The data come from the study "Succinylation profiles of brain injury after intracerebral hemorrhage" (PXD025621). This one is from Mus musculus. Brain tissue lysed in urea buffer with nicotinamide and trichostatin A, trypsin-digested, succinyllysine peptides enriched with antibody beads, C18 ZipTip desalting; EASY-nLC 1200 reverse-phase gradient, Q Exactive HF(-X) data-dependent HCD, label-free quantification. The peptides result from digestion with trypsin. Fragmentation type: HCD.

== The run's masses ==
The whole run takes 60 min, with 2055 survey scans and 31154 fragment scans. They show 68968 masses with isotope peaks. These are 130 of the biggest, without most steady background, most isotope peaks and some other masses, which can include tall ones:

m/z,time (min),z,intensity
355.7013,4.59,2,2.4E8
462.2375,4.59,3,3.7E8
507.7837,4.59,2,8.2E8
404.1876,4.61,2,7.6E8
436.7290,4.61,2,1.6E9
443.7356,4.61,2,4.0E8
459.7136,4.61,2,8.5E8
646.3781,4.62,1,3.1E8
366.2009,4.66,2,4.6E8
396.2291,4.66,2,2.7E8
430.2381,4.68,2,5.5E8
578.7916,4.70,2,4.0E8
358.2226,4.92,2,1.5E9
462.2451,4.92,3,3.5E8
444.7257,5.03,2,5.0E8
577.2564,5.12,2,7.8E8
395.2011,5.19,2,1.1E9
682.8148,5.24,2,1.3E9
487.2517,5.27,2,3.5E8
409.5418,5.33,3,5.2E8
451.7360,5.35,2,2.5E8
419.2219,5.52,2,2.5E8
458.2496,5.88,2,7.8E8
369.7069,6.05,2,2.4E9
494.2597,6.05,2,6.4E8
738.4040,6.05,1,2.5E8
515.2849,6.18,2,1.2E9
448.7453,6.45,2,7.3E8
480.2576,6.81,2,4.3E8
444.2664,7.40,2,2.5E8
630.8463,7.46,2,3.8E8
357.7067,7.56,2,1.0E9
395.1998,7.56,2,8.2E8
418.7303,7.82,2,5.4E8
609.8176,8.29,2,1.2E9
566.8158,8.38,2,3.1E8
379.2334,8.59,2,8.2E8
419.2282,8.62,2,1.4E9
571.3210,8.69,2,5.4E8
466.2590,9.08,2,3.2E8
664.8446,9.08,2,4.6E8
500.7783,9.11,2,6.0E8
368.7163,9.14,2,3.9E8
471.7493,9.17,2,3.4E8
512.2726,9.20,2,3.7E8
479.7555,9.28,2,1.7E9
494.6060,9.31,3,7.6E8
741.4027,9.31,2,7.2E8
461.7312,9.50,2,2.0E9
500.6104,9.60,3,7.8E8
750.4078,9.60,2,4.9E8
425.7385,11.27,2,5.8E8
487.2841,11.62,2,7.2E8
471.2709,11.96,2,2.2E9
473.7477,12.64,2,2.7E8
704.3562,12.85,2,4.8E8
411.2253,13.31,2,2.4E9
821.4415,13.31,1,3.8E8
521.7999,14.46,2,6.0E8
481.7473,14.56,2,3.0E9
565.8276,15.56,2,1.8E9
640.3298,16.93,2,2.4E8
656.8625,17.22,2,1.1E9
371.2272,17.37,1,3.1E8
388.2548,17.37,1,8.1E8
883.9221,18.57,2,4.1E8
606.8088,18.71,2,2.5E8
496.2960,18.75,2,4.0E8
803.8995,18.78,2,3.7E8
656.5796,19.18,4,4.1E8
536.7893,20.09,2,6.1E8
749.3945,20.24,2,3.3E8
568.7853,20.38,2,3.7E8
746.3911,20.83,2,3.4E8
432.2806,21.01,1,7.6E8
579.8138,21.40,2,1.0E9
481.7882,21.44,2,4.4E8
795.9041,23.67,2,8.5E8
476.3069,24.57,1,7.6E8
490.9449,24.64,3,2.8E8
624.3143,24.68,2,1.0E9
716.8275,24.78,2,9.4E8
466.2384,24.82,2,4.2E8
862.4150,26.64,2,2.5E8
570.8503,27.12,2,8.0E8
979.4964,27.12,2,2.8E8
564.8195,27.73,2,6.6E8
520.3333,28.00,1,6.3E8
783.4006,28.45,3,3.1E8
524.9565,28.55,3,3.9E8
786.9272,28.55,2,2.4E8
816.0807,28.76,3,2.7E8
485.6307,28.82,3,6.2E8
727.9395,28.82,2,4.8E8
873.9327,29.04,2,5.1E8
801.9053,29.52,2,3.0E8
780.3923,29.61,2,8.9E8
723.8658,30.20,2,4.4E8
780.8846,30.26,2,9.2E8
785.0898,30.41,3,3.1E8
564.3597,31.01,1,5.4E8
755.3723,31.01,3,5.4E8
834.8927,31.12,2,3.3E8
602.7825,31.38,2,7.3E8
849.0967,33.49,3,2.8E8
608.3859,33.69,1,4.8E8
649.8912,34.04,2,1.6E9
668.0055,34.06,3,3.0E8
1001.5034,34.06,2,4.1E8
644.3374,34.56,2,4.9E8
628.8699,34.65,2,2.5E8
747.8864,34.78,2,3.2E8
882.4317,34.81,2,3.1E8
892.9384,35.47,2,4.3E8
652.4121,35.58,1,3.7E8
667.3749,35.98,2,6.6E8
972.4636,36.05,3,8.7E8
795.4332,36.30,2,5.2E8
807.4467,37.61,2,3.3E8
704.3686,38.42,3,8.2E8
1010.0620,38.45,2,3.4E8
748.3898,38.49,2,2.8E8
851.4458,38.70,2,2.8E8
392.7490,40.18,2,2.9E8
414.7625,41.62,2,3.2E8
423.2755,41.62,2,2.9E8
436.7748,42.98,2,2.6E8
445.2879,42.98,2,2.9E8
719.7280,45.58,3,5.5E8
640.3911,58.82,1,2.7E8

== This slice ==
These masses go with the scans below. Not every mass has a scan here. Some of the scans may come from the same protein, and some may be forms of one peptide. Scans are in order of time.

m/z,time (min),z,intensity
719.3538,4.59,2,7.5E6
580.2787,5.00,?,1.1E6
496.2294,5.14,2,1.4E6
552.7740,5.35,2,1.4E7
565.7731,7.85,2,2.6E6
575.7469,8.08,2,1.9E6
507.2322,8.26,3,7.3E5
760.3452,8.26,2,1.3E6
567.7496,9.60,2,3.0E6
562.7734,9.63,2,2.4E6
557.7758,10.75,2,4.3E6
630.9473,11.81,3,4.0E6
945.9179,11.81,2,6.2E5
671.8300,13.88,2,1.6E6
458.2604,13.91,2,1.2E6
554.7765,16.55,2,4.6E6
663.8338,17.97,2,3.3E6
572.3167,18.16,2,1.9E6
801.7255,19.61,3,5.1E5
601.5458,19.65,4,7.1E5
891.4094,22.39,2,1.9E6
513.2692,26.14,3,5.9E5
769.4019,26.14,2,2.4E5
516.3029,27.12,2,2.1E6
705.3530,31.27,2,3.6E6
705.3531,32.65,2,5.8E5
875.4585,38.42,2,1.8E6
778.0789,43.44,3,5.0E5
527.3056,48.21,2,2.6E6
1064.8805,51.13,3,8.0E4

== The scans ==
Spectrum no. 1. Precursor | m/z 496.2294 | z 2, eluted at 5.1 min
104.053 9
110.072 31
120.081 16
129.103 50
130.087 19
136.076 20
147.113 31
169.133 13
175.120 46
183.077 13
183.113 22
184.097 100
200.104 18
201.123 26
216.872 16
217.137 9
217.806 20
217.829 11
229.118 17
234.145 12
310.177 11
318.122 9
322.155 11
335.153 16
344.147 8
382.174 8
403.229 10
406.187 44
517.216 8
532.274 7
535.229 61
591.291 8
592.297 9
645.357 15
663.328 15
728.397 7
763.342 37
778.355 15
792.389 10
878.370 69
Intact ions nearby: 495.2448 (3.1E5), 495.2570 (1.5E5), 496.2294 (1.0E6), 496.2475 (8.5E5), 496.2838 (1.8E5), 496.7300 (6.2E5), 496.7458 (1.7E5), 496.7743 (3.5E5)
Ion assignments: 175.120 = y1 +R, 335.153 = y2 +C(cam), 406.187 = y3 +A, 535.229 = y4 +E, 763.342 = y5 +K(succ), 382.174 = y5^2, 878.370 = y6 +D, 229.118 = b2 +ID, 318.122 = y2-NH3, 517.216 = y4-H2O, 201.123 = a2
ID: IDK(succ)EAC(cam)R, 99%
From: Coactosin-like protein (Cotl1, Q9CQI6)

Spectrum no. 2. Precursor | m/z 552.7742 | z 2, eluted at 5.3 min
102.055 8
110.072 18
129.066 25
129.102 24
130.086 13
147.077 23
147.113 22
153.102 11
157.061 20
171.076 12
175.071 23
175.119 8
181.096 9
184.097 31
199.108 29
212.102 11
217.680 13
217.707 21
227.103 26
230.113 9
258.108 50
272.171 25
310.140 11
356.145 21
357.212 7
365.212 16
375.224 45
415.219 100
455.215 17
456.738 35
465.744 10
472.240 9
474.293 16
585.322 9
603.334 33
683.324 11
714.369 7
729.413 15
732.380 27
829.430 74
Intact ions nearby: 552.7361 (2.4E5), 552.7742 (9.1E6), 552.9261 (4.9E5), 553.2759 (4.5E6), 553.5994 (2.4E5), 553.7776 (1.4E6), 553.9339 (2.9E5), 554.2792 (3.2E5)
Ion assignments: 147.113 = y1 +K, 375.224 = y2 +K(succ), 474.293 = y3 +V, 603.334 = y4 +E, 732.380 = y5 +E, 829.430 = y6 +P, 415.219 = y6^2, 465.744 = y7^2 +T, 175.071 = b2 +SS, 129.102 = y1-H2O, 130.086 = y1-NH3, 357.212 = y2-H2O, 585.322 = y4-H2O, 714.369 = y5-H2O, 456.738 = y7-H2O^2, 157.061 = b2-H2O, 258.108 = b3-H2O, 147.077 = a2, 181.096 = int(TP-H2O), 199.108 = int(TP), 227.103 = int(PE), 356.145 = int(PEE), 455.215 = int(PEEV), 683.324 = int(PEEVK(succ)), 102.055 = immonium E
ID: SSTPEEVK(succ)K, 99%
From: Cofilin-1 (Cfl1, P18760)

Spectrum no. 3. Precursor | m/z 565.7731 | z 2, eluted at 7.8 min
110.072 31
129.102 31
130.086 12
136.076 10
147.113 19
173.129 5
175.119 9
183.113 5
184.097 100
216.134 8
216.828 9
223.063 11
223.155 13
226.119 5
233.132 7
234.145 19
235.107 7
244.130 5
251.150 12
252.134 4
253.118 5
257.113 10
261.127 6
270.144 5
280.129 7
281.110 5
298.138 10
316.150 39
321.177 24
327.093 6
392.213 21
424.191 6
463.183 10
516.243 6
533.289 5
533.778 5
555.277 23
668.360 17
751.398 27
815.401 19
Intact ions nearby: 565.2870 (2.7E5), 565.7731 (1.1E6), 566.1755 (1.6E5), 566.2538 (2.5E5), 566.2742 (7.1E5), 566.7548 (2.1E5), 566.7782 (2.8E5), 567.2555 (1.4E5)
Ion assignments: 147.113 = y1 +K, 234.145 = y2 +S, 321.177 = y3 +S, 392.213 = y4 +A, 555.277 = y5 +Y, 668.360 = y6 +I, 815.401 = y7 +M(ox), 316.150 = b2 +SK(succ), 463.183 = b3 +M(ox), 129.102 = y1-H2O, 130.086 = y1-NH3, 216.134 = y2-H2O, 751.398 = y7-CH4SO, 298.138 = b2-H2O, 280.129 = b4-NH3^2, 233.132 = int(M(ox)I-CO), 235.107 = int(YA), 261.127 = int(M(ox)I), 424.191 = int(M(ox)IY), 136.076 = immonium Y
ID: SK(succ)M(ox)IYASSK, 99%
From: Cofilin-1 (Cfl1, P18760) (or a close relative)

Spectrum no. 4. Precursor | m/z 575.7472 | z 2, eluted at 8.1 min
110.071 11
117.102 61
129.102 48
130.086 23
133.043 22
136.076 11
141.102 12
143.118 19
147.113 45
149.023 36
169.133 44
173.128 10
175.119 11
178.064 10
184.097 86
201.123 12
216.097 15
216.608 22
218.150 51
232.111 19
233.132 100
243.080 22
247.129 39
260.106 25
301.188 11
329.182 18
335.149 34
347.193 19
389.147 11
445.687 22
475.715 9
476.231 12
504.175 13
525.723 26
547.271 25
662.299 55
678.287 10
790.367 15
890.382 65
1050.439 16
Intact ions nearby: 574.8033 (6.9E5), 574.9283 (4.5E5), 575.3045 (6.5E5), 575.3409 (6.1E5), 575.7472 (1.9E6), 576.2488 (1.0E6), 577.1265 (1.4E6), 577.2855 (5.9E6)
Ion assignments: 175.119 = y1 +R, 335.149 = y2 +C(cam), 678.287 = y4 +K(succ)D, 445.687 = y6^2 +PD, 233.132 = a2, 504.175 = int(K(succ)DC(cam)), 133.043 = immonium C(cam)
ID: M(ox)LPDK(succ)DC(cam)R, 99%
From: Cofilin-1 (Cfl1, P18760)

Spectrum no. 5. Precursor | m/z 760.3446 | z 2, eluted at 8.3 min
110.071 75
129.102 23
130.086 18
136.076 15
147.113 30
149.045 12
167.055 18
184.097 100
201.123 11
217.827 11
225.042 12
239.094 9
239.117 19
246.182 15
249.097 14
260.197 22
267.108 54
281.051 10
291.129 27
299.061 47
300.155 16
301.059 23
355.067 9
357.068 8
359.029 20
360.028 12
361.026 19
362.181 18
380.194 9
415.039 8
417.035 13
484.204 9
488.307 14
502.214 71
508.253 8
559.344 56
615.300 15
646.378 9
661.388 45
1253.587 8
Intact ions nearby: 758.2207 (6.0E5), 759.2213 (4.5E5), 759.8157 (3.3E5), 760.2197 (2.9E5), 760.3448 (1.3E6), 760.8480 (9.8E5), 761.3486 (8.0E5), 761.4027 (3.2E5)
Ion assignments: 147.113 = y1 +K, 246.182 = y2 +V, 1253.587 = y10, 267.108 = b2 +HE, 380.194 = b3 +L, 508.253 = b4 +Q, 129.102 = y1-H2O, 130.086 = y1-NH3, 249.097 = b2-H2O, 362.181 = b3-H2O, 239.117 = a2, 110.071 = immonium H, 136.076 = immonium Y
ID: HELQANC(cam)YEEVK, 90%
From: Cofilin-1 (Cfl1, P18760)

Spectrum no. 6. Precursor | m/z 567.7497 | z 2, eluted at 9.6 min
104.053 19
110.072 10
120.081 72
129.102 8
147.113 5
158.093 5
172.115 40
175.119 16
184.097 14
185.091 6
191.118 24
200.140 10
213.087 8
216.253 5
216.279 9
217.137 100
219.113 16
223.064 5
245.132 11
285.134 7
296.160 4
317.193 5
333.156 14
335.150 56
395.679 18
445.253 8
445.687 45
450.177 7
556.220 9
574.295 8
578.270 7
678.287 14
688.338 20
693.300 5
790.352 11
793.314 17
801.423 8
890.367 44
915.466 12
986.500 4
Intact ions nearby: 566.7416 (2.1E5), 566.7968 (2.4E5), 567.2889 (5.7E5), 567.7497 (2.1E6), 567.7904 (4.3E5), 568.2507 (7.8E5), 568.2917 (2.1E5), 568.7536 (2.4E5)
Relative to scan 4, this peptide measures about 16.00 Da lighter. Recurring here: that scan's y1, y2, y4 and y6^2.
Ion assignments: 175.119 = y1 +R, 335.150 = y2 +C(cam), 450.177 = y3 +D, 678.287 = y4 +K(succ), 793.314 = y5 +D, 890.367 = y6 +P, 445.687 = y6^2, 245.132 = b2 +ML, 158.093 = y1-NH3, 217.137 = a2, 185.091 = int(PD-CO), 213.087 = int(PD), 104.053 = immonium M
ID: MLPDK(succ)DC(cam)R, 99%
From: Cofilin-1 (Cfl1, P18760)
Apparently also in the isolation window: FANLNEQAAR (2+, m/z 567.29): 219.113 = b2, 317.193 = y3, 333.156 = b3, 445.253 = y4, 574.295 = y5, 688.338 = y6, 801.423 = y7, 915.466 = y8, 986.500 = y9

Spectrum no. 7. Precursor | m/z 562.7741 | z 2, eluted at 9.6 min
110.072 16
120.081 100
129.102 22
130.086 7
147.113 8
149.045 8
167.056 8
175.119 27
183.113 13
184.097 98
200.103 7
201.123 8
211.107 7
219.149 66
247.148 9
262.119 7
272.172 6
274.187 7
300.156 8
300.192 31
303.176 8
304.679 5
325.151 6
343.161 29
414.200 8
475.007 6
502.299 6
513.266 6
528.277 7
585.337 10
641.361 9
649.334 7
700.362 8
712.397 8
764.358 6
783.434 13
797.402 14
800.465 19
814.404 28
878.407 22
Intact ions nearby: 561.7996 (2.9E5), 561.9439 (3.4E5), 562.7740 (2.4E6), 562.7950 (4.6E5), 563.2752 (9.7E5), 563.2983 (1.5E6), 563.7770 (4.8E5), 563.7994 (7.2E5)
Ion assignments: 175.119 = y1 +R, 274.187 = y2 +V, 502.299 = y3 +K(succ), 649.334 = y4 +M(ox), 764.358 = y5 +D, 878.407 = y6 +N, 585.337 = y4-CH4SO, 700.362 = y5-CH4SO, 814.404 = y6-CH4SO, 219.149 = a2, 120.081 = immonium F
ID: VFNDM(ox)K(succ)VR, 99%
From: Cofilin-1 (Cfl1, P18760) (or a close relative)

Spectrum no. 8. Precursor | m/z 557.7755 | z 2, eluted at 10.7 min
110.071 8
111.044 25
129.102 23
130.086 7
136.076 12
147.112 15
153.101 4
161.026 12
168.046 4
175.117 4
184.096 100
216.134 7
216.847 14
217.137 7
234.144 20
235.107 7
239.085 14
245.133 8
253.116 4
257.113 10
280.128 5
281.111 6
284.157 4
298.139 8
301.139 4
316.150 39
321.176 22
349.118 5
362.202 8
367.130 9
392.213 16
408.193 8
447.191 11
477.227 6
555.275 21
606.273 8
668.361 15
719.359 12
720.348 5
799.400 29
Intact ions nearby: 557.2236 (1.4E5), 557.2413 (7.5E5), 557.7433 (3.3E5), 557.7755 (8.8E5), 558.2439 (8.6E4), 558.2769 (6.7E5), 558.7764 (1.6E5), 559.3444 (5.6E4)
Against scan 3, this peptide measures about 16.00 Da lighter. The peaks in common include that scan's b2, y1, y2, y3, y4, y5 and y6. Moved by the same mass: that scan's b3 to 447.191, y7 to 799.400.
Ion assignments: 147.112 = y1 +K, 234.144 = y2 +S, 321.176 = y3 +S, 392.213 = y4 +A, 555.275 = y5 +Y, 668.361 = y6 +I, 799.400 = y7 +M, 316.150 = b2 +SK(succ), 447.191 = b3 +M, 129.102 = y1-H2O, 130.086 = y1-NH3, 216.134 = y2-H2O, 298.139 = b2-H2O, 217.137 = int(MI-CO), 235.107 = int(YA), 245.133 = int(MI), 408.193 = int(MIY), 136.076 = immonium Y
ID: SK(succ)MIYASSK, 99%
From: Cofilin-1 (Cfl1, P18760) (or a close relative)

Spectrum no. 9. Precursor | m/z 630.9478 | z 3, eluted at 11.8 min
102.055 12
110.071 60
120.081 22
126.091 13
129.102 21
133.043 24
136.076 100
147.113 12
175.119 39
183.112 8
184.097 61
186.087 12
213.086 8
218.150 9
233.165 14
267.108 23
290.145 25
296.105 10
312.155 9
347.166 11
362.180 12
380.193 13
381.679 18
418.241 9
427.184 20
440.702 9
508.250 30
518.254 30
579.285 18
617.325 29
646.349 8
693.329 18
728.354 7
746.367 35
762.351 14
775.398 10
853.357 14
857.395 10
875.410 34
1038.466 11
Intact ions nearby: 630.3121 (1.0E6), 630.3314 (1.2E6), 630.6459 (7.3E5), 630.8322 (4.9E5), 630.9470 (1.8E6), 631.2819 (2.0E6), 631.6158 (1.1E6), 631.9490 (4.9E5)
Compared with scan 5, the neutral mass is about 371.15 Da heavier. The peaks in common include that scan's b2, b3 and b4. Shifted by that mass: that scan's y1 to 518.254 (y3 here), y2 to 617.325 (y4 here).
Ion assignments: 175.119 = y1 +R, 290.145 = y2 +D, 518.254 = y3 +K(succ), 617.325 = y4 +V, 746.367 = y5 +E, 875.410 = y6 +E, 1038.466 = y7 +Y, 267.108 = b2 +HE, 380.193 = b3 +L, 508.250 = b4 +Q, 579.285 = b5 +A, 693.329 = b6 +N, 347.166 = b6^2, 853.357 = b7 +C(cam), 427.184 = b7^2, 728.354 = y5-H2O, 857.395 = y6-H2O, 362.180 = b3-H2O, 186.087 = int(AN), 102.055 = immonium E, 110.071 = immonium H, 133.043 = immonium C(cam), 136.076 = immonium Y
ID: HELQANC(cam)YEEVK(succ)DR, 99%
From: Cofilin-1 (Cfl1, P18760)

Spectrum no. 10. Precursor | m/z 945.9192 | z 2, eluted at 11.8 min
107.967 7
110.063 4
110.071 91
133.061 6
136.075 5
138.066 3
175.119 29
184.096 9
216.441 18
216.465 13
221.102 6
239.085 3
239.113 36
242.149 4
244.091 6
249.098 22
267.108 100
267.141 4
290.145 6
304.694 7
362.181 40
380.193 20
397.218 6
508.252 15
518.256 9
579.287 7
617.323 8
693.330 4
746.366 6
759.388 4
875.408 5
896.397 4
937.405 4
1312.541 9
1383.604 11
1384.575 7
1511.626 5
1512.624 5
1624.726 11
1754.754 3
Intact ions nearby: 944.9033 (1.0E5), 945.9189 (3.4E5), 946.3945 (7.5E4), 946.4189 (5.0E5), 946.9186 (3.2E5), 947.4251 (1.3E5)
Same neutral mass as scan 9, at another charge and at about the same time. The peaks in common include scan 9's b5, b6, y1, y2, y3, y4, y5 and y6.
Ion assignments: 175.119 = y1 +R, 290.145 = y2 +D, 518.256 = y3 +K(succ), 617.323 = y4 +V, 746.366 = y5 +E, 875.408 = y6 +E, 1312.541 = y9 +NC(cam)Y, 1511.626 = y11 +QA, 1624.726 = y12 +L, 267.108 = b2 +HE, 380.193 = b3 +L, 508.252 = b4 +Q, 579.287 = b5 +A, 693.330 = b6 +N, 249.098 = b2-H2O, 362.181 = b3-H2O, 239.113 = a2, 937.405 = precursor-NH3^2, 242.149 = int(LQ), 110.071 = immonium H, 136.075 = immonium Y, 1512.624 = y11 M+1
ID: HELQANC(cam)YEEVK(succ)DR, 99%
From: Cofilin-1 (Cfl1, P18760)

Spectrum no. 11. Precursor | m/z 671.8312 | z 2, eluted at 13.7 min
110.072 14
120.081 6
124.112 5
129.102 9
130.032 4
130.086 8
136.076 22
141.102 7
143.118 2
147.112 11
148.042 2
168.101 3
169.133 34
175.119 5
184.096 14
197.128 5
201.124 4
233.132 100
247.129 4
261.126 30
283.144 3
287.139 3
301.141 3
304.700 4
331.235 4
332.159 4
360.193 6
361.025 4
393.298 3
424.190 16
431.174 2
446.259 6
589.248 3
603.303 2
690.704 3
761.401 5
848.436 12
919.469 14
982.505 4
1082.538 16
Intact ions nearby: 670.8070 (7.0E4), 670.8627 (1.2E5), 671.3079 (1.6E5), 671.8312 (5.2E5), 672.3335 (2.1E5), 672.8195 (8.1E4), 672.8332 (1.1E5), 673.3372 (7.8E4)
Ion assignments: 147.112 = y1 +K, 331.235 = y3 +AI, 446.259 = y4 +D, 761.401 = y6 +SK(succ), 848.436 = y7 +S, 919.469 = y8 +A, 1082.538 = y9 +Y, 261.126 = b2 +M(ox)I, 424.190 = b3 +Y, 129.102 = y1-H2O, 130.086 = y1-NH3, 197.128 = b2-CH4SO, 360.193 = b3-CH4SO, 233.132 = a2, 431.174 = int(SK(succ)D), 136.076 = immonium Y
ID: M(ox)IYASSK(succ)DAIK, 99%
From: Cofilin-1 (Cfl1, P18760) (or a close relative)

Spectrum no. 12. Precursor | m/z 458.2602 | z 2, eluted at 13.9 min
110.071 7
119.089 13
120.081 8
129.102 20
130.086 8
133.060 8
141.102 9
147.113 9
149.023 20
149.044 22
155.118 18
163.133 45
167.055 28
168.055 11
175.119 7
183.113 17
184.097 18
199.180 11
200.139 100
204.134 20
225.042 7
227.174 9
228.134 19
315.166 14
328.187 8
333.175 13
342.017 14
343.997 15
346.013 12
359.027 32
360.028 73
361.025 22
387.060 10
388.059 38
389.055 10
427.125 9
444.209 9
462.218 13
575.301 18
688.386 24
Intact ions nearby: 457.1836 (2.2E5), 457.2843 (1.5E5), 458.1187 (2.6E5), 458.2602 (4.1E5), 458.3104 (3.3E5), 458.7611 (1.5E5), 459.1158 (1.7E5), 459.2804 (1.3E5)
Ion assignments: 147.113 = y1 +K, 204.134 = y2 +G, 333.175 = y3 +E, 462.218 = y4 +E, 575.301 = y5 +L, 688.386 = y6 +I, 228.134 = b2 +NI, 129.102 = y1-H2O, 130.086 = y1-NH3, 315.166 = y3-H2O, 444.209 = y4-H2O, 200.139 = a2
ID: NIILEEGK, 99%
From: Cofilin-1 (Cfl1, P18760)

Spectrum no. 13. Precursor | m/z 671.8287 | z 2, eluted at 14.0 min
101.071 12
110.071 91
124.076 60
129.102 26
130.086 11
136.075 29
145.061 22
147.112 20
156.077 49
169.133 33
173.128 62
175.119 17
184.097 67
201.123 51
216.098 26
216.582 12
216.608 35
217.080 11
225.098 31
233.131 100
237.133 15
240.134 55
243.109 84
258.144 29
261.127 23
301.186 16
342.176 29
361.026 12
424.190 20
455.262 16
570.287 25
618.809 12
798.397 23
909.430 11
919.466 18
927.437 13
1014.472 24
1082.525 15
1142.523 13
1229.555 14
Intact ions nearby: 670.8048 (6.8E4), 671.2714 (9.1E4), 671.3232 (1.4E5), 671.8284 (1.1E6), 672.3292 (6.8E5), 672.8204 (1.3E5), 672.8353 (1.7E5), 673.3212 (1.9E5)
The same precursor as scan 11 and at about the same time. Recurring here: that scan's b2, b3, y1, y8 and y9.
Ion assignments: 147.112 = y1 +K, 919.466 = y8, 1082.525 = y9 +Y, 261.127 = b2 +M(ox)I, 424.190 = b3 +Y, 129.102 = y1-H2O, 130.086 = y1-NH3, 233.131 = a2, 136.075 = immonium Y
ID: M(ox)IYASSK(succ)DAIK, 90%
From: Cofilin-1 (Cfl1, P18760) (or a close relative)

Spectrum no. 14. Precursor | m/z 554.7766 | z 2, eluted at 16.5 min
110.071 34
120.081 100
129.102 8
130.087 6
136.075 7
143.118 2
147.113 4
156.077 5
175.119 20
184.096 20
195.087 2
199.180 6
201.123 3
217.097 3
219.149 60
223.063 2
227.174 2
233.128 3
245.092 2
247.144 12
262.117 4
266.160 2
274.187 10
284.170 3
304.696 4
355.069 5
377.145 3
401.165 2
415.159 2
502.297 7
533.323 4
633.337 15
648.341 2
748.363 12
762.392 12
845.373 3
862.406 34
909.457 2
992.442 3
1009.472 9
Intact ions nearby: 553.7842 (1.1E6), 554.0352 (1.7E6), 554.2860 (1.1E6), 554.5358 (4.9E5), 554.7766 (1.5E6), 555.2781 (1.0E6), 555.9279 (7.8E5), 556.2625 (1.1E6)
Compared with scan 7, this peptide measures about 15.99 Da lighter. Shared peaks include that scan's y1, y2 and y3. Shifted by that mass: scan 7's y4 to 633.337, y5 to 748.363, y6 to 862.406.
Ion assignments: 175.119 = y1 +R, 274.187 = y2 +V, 502.297 = y3 +K(succ), 633.337 = y4 +M, 748.363 = y5 +D, 862.406 = y6 +N, 1009.472 = y7 +F, 247.144 = b2 +VF, 845.373 = y6-NH3, 992.442 = y7-NH3, 219.149 = a2, 262.117 = int(FN), 377.145 = int(FND), 120.081 = immonium F
ID: VFNDMK(succ)VR, 99%
From: Cofilin-1 (Cfl1, P18760) (or a close relative)

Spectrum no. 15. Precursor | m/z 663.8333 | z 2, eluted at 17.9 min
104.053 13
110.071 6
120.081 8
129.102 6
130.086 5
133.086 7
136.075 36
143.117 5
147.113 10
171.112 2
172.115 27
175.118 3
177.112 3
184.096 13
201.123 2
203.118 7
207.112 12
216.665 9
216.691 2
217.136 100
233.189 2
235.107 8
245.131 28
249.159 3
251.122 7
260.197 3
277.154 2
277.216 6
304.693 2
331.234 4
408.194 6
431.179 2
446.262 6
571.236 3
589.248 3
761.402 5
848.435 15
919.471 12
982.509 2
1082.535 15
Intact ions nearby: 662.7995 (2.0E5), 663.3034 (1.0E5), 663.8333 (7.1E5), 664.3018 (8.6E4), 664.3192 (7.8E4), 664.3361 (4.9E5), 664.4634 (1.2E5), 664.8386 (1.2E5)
Against scan 13, this peptide measures about 15.99 Da lighter. Shared peaks include that scan's y1, y8 and y9. Shifted by that mass: that scan's b2 to 245.131, b3 to 408.194.
Ion assignments: 147.113 = y1 +K, 260.197 = y2 +I, 331.234 = y3 +A, 446.262 = y4 +D, 761.402 = y6 +SK(succ), 848.435 = y7 +S, 919.471 = y8 +A, 1082.535 = y9 +Y, 245.131 = b2 +MI, 408.194 = b3 +Y, 129.102 = y1-H2O, 130.086 = y1-NH3, 217.136 = a2, 207.112 = int(YA-CO), 235.107 = int(YA), 249.159 = int(IY-CO), 277.154 = int(IY), 431.179 = int(SK(succ)D), 104.053 = immonium M, 136.075 = immonium Y
ID: MIYASSK(succ)DAIK, 99%
From: Cofilin-1 (Cfl1, P18760) (or a close relative)

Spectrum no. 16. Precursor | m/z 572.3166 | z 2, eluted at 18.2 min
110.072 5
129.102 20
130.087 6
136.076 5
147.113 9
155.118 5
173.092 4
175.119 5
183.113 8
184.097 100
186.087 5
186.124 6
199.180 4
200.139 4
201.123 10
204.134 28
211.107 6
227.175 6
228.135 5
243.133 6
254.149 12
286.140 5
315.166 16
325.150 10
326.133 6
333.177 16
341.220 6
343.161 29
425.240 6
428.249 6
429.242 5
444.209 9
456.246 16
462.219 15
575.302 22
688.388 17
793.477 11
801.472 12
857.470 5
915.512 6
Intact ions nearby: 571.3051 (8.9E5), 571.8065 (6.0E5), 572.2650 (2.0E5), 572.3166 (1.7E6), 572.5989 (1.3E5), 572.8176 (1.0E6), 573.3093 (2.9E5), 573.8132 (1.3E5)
Against scan 12, this peptide measures about 228.11 Da heavier. The peaks in common include scan 12's y1, y2, y3, y4, y5 and y6. Shifted by that mass: scan 12's b2 to 456.246 (b3 here).
Ion assignments: 147.113 = y1 +K, 204.134 = y2 +G, 333.177 = y3 +E, 462.219 = y4 +E, 575.302 = y5 +L, 688.388 = y6 +I, 801.472 = y7 +I, 915.512 = y8 +N, 343.161 = b2 +K(succ)N, 456.246 = b3 +I, 129.102 = y1-H2O, 130.087 = y1-NH3, 186.124 = y2-H2O, 444.209 = y4-H2O, 325.150 = b2-H2O, 326.133 = b2-NH3, 201.123 = a1, 315.166 = a2, 428.249 = a3, 199.180 = int(II-CO), 200.139 = int(NI-CO), 227.175 = int(II), 228.135 = int(NI), 243.133 = int(LE), 341.220 = int(NII)
ID: K(succ)NIILEEGK, 99%
From: Cofilin-1 (Cfl1, P18760)

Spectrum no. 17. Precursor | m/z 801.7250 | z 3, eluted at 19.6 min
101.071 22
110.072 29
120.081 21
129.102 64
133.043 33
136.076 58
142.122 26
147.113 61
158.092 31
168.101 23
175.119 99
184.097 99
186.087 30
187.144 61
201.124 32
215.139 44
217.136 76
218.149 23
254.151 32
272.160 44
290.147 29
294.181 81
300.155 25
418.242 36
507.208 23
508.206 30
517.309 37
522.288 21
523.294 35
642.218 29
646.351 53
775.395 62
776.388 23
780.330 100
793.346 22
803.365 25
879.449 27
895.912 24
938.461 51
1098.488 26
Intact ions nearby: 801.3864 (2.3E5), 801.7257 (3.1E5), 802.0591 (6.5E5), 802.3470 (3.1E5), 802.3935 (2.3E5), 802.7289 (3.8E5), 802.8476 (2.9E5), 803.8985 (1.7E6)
Ion assignments: 175.119 = y1 +R, 290.147 = y2 +D, 418.242 = y3 +K, 517.309 = y4 +V, 646.351 = y5 +E, 775.395 = y6 +E, 938.461 = y7 +Y, 1098.488 = y8 +C(cam), 895.912 = y14^2, 215.139 = b2 +LT, 272.160 = b3 +G, 879.449 = b7, 158.092 = y1-NH3, 254.151 = b3-H2O, 187.144 = a2, 186.087 = int(AN), 101.071 = immonium Q, 110.072 = immonium H, 133.043 = immonium C(cam), 136.076 = immonium Y
ID: LTGIK(succ)HELQANC(cam)YEEVKDR, 99%
From: Cofilin-1 (Cfl1, P18760)

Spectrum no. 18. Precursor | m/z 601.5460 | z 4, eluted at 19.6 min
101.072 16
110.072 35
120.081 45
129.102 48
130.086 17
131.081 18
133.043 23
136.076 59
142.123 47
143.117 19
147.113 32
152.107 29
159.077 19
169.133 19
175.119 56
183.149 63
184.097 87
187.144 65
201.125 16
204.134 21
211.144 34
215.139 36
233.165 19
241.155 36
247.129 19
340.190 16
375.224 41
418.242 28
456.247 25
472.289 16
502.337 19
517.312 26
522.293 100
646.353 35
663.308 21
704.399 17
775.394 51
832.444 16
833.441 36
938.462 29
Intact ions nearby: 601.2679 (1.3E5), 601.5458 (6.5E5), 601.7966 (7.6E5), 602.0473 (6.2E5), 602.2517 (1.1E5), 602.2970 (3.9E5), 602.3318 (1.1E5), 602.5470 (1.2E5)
The same neutral mass as scan 17, in a different charge state and at about the same time. Shared peaks include that scan's b2, y1, y3, y4, y5, y6 and y7.
Ion assignments: 175.119 = y1 +R, 418.242 = y3 +KD, 517.312 = y4 +V, 646.353 = y5 +E, 775.394 = y6 +E, 938.462 = y7 +Y, 215.139 = b2 +LT, 187.144 = a2, 101.072 = immonium Q, 110.072 = immonium H, 133.043 = immonium C(cam), 136.076 = immonium Y
ID: LTGIK(succ)HELQANC(cam)YEEVKDR, 90%
From: Cofilin-1 (Cfl1, P18760)

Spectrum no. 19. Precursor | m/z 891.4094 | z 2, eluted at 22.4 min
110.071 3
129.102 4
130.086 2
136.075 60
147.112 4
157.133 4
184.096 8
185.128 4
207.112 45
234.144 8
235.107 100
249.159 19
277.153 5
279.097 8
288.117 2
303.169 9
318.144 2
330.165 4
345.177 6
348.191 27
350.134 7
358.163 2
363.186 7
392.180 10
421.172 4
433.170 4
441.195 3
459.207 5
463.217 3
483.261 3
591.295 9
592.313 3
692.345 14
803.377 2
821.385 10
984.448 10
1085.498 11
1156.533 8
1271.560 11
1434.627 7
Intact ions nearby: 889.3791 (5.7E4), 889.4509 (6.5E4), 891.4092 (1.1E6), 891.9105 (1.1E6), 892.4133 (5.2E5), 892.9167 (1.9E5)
Ion assignments: 147.112 = y1 +K, 234.144 = y2 +S, 363.186 = y3 +E, 591.295 = y4 +K(succ), 692.345 = y5 +T, 821.385 = y6 +E, 984.448 = y7 +Y, 1085.498 = y8 +T, 1156.533 = y9 +A, 1271.560 = y10 +D, 1434.627 = y11 +Y, 235.107 = b2 +YA, 348.191 = b3 +L, 129.102 = y1-H2O, 130.086 = y1-NH3, 345.177 = y3-H2O, 803.377 = y6-H2O, 207.112 = a2, 157.133 = int(AL-CO), 185.128 = int(AL), 249.159 = int(LY-CO), 277.153 = int(LY), 279.097 = int(YD), 288.117 = int(DAT), 330.165 = int(TK(succ)), 350.134 = int(YDA), 392.180 = int(LYD), 441.195 = int(ETK(succ)-H2O), 459.207 = int(ETK(succ)), 463.217 = int(ALYD), 136.075 = immonium Y
ID: YALYDATYETK(succ)ESK, 99%
From: Cofilin-1 (Cfl1, P18760) (or a close relative)

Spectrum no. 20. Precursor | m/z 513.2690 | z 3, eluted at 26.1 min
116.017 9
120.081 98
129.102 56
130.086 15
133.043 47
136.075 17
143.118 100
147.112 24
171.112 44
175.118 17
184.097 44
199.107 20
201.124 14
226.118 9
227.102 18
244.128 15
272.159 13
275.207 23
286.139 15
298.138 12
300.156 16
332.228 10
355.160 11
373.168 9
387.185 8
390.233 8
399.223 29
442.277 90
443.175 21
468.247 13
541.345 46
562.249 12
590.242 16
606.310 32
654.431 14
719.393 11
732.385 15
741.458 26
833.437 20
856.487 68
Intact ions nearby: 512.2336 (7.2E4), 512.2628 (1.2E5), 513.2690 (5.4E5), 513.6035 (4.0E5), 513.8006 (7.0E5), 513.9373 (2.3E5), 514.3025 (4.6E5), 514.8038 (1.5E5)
Ion assignments: 147.112 = y1 +K, 275.207 = y2 +K, 390.233 = y3 +D, 606.310 = y5 +SE, 719.393 = y6 +L, 300.156 = b2 +K(succ)A, 399.223 = b3 +V, 129.102 = y1-H2O, 130.086 = y1-NH3, 201.124 = a1, 272.159 = a2, 120.081 = immonium F, 133.043 = immonium C(cam)
ID: K(succ)AVLFC(cam)LSEDKK, 99%
From: Cofilin-1 (Cfl1, P18760)
Apparently also in the isolation window: AVDSLVPIGR (2+, m/z 513.80): 171.112 = b2, 175.118 = y1, 286.139 = b3, 373.168 = b4, 442.277 = y4, 541.345 = y5, 654.431 = y6, 741.458 = y7, 856.487 = y8

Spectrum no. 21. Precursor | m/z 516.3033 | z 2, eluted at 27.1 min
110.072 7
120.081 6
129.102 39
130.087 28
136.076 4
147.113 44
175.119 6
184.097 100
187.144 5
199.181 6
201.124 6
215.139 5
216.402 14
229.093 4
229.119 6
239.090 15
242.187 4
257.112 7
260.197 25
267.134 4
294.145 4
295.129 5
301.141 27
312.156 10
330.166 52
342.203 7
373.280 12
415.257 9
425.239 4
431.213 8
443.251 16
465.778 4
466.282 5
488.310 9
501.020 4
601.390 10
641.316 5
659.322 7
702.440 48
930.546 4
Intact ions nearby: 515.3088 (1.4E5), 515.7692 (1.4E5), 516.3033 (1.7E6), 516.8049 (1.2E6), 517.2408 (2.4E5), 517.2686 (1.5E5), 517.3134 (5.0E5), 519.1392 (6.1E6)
Ion assignments: 147.113 = y1 +K, 260.197 = y2 +L, 373.280 = y3 +L, 601.390 = y4 +K(succ), 415.257 = y6^2 +LD, 930.546 = y7 +T, 465.778 = y7^2, 431.213 = b4, 659.322 = b5 +K(succ), 330.166 = b5^2, 443.251 = b7^2 +LL, 129.102 = y1-H2O, 130.087 = y1-NH3, 242.187 = y2-H2O, 641.316 = b5-H2O, 466.282 = y7^2 M+1
ID: TTLDK(succ)LLK, 85%; none of these, 15%
From: Desmoplakin (Dsp, E9Q557)

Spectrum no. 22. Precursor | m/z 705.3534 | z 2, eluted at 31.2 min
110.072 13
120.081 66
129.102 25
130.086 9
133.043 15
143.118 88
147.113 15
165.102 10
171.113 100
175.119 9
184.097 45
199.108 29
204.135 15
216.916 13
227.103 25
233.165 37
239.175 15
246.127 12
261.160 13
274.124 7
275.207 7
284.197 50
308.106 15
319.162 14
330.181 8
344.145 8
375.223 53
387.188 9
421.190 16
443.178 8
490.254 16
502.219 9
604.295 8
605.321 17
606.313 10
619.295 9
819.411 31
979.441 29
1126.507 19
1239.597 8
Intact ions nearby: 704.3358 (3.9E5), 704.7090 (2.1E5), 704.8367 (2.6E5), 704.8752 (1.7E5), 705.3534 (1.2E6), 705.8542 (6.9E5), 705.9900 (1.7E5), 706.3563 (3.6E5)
Ion assignments: 147.113 = y1 +K, 375.223 = y2 +K(succ), 490.254 = y3 +D, 619.295 = y4 +E, 819.411 = y6 +LS, 979.441 = y7 +C(cam), 1126.507 = y8 +F, 1239.597 = y9 +L, 171.113 = b2 +AV, 284.197 = b3 +L, 129.102 = y1-H2O, 130.086 = y1-NH3, 143.118 = a2, 233.165 = int(LF-CO), 246.127 = int(C(cam)L-CO), 261.160 = int(LF), 274.124 = int(C(cam)L), 308.106 = int(FC(cam)), 344.145 = int(DK(succ)), 421.190 = int(LFC(cam)), 120.081 = immonium F, 133.043 = immonium C(cam)
ID: AVLFC(cam)LSEDK(succ)K, 99%
From: Cofilin-1 (Cfl1, P18760)

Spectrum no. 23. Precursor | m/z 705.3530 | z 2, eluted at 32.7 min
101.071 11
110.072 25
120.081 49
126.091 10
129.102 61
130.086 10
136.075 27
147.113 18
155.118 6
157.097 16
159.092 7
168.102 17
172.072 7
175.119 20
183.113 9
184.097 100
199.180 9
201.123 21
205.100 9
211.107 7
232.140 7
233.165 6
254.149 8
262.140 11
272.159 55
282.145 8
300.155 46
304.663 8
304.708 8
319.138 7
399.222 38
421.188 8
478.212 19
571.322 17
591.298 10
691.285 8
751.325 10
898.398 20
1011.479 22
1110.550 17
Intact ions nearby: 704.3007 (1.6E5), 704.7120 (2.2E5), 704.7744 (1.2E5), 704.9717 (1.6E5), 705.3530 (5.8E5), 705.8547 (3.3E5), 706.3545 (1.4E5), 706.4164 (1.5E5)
Against scan 20, the neutral mass is about 128.09 Da lighter. Shared peaks include that scan's b2, b3 and y1. Moved by the same mass: scan 20's y3 to 262.140 (y2 here), y5 to 478.212 (y4 here), y6 to 591.298 (y5 here).
Ion assignments: 147.113 = y1 +K, 262.140 = y2 +D, 478.212 = y4 +SE, 591.298 = y5 +L, 751.325 = y6 +C(cam), 898.398 = y7 +F, 1011.479 = y8 +L, 1110.550 = y9 +V, 300.155 = b2 +K(succ)A, 399.222 = b3 +V, 129.102 = y1-H2O, 130.086 = y1-NH3, 282.145 = b2-H2O, 201.123 = a1, 272.159 = a2, 421.188 = int(LFC(cam)), 120.081 = immonium F
ID: K(succ)AVLFC(cam)LSEDK, 99%
From: Cofilin-1 (Cfl1, P18760)

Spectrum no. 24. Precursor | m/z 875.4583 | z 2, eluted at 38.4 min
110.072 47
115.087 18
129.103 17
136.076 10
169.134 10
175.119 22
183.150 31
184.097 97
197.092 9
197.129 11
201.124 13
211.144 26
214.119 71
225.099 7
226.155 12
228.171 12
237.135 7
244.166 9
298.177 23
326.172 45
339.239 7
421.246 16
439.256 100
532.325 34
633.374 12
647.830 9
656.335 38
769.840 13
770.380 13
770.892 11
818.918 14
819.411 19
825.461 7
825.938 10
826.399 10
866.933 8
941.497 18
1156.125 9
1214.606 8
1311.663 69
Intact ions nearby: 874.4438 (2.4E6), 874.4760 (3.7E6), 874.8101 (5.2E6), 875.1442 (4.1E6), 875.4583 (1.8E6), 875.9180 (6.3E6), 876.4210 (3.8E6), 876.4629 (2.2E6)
Ion assignments: no assignments
ID: no confident match

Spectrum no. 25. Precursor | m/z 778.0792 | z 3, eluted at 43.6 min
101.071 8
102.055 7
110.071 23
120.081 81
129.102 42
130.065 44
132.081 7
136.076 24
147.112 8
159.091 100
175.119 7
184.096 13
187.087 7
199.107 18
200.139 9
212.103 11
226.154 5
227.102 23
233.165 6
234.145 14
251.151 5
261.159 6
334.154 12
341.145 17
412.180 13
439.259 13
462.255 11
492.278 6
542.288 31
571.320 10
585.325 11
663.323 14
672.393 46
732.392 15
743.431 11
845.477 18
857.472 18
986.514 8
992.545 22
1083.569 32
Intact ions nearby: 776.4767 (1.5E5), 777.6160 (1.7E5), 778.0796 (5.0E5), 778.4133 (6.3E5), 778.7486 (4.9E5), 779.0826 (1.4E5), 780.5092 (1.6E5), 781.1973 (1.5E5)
Ion assignments: 147.112 = y1 +K, 234.145 = y2 +S, 462.255 = y3 +K(succ), 672.393 = y5 +PL, 743.431 = y6 +A, 857.472 = y7 +N, 986.514 = y8 +E, 1083.569 = y9 +P, 542.288 = y9^2, 187.087 = b3^2 +KED, 585.325 = b5 +LV, 732.392 = b6 +F, 845.477 = b7 +I, 992.545 = b8 +F, 129.102 = y1-H2O, 199.107 = int(PE-CO), 227.102 = int(PE), 233.165 = int(FI-CO), 261.159 = int(FI), 334.154 = int(FW), 341.145 = int(PEN), 412.180 = int(APEN), 102.055 = immonium E, 120.081 = immonium F, 159.091 = immonium W
ID: KEDLVFIFWAPENAPLK(succ)SK, 99%
From: Cofilin-1 (Cfl1, P18760)

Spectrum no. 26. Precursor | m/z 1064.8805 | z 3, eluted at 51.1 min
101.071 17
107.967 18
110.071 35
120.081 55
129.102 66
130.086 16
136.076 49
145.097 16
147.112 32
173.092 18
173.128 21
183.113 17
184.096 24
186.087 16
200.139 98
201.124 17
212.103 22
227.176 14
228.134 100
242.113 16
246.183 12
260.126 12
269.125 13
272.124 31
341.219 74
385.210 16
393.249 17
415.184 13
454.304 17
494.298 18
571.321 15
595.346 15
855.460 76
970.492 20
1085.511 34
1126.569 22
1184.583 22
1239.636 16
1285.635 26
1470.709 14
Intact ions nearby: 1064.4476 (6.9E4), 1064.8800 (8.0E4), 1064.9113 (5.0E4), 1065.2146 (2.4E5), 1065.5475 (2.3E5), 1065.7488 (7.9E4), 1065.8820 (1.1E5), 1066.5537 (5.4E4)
Ion assignments: 147.112 = y1 +K, 246.183 = y2 +V, 393.249 = y3 +F, 494.298 = y4 +T, 595.346 = y5 +T, 855.460 = y7 +PY, 970.492 = y8 +D, 1085.511 = y9 +D, 1184.583 = y10 +V, 1285.635 = y11 +T, 1470.709 = y13 +GQ, 228.134 = b2 +NI, 341.219 = b3 +I, 454.304 = b4 +L, 1126.569 = b9, 1239.636 = b10 +I, 129.102 = y1-H2O, 130.086 = y1-NH3, 200.139 = a2, 173.128 = int(TV-CO), 183.113 = int(TV-H2O), 186.087 = int(GQ), 201.124 = int(TV), 227.176 = int(II), 272.124 = int(VGD), 385.210 = int(LVGD), 415.184 = int(EGK(succ)), 101.071 = immonium Q, 120.081 = immonium F, 136.076 = immonium Y
ID: NIILEEGK(succ)EILVGDVGQTVDDPYTTFVK, 99%
From: Cofilin-1 (Cfl1, P18760)

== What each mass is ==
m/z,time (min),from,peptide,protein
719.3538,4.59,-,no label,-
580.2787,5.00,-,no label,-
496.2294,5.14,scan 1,IDK(succ)EAC(cam)R,Cotl1
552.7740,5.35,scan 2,SSTPEEVK(succ)K,Cfl1
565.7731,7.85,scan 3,SK(succ)M(ox)IYASSK,Cfl1 (or a close relative)
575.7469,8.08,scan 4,M(ox)LPDK(succ)DC(cam)R,Cfl1
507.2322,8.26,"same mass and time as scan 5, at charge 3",HELQANC(cam)YEEVK,Cfl1
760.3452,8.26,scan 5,HELQANC(cam)YEEVK,Cfl1
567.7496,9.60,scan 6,MLPDK(succ)DC(cam)R,Cfl1
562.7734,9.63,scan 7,VFNDM(ox)K(succ)VR,Cfl1 (or a close relative)
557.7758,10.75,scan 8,SK(succ)MIYASSK,Cfl1 (or a close relative)
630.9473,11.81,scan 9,HELQANC(cam)YEEVK(succ)DR,Cfl1
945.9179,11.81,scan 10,HELQANC(cam)YEEVK(succ)DR,Cfl1
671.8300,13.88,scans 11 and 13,M(ox)IYASSK(succ)DAIK,Cfl1 (or a close relative)
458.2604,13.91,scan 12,NIILEEGK,Cfl1
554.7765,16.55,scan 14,VFNDMK(succ)VR,Cfl1 (or a close relative)
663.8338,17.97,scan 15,MIYASSK(succ)DAIK,Cfl1 (or a close relative)
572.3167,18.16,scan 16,K(succ)NIILEEGK,Cfl1
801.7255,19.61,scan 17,LTGIK(succ)HELQANC(cam)YEEVKDR,Cfl1
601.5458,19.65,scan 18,LTGIK(succ)HELQANC(cam)YEEVKDR,Cfl1
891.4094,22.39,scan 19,YALYDATYETK(succ)ESK,Cfl1 (or a close relative)
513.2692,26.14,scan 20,K(succ)AVLFC(cam)LSEDKK,Cfl1
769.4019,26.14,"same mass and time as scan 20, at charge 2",K(succ)AVLFC(cam)LSEDKK,Cfl1
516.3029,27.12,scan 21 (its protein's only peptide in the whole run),TTLDK(succ)LLK,Dsp (rests on one peptide)
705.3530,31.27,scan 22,AVLFC(cam)LSEDK(succ)K,Cfl1
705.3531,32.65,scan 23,K(succ)AVLFC(cam)LSEDK,Cfl1
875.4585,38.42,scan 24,no label,-
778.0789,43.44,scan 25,KEDLVFIFWAPENAPLK(succ)SK,Cfl1
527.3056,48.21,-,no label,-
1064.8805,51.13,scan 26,NIILEEGK(succ)EILVGDVGQTVDDPYTTFVK,Cfl1

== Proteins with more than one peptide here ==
- Scans 2, 3, 4, 5, 6, 7, 8, 9, 10, 11, 12, 13, 14, 15, 16, 17, 18, 19, 20, 22, 23, 25 and 26: 16 peptides of Cofilin-1 (Cfl1, P18760). These scans cover residues 14-21, 23-31, 34-125 and 128-146 of its 166 residues. 4 of the peptides could also come from a close relative.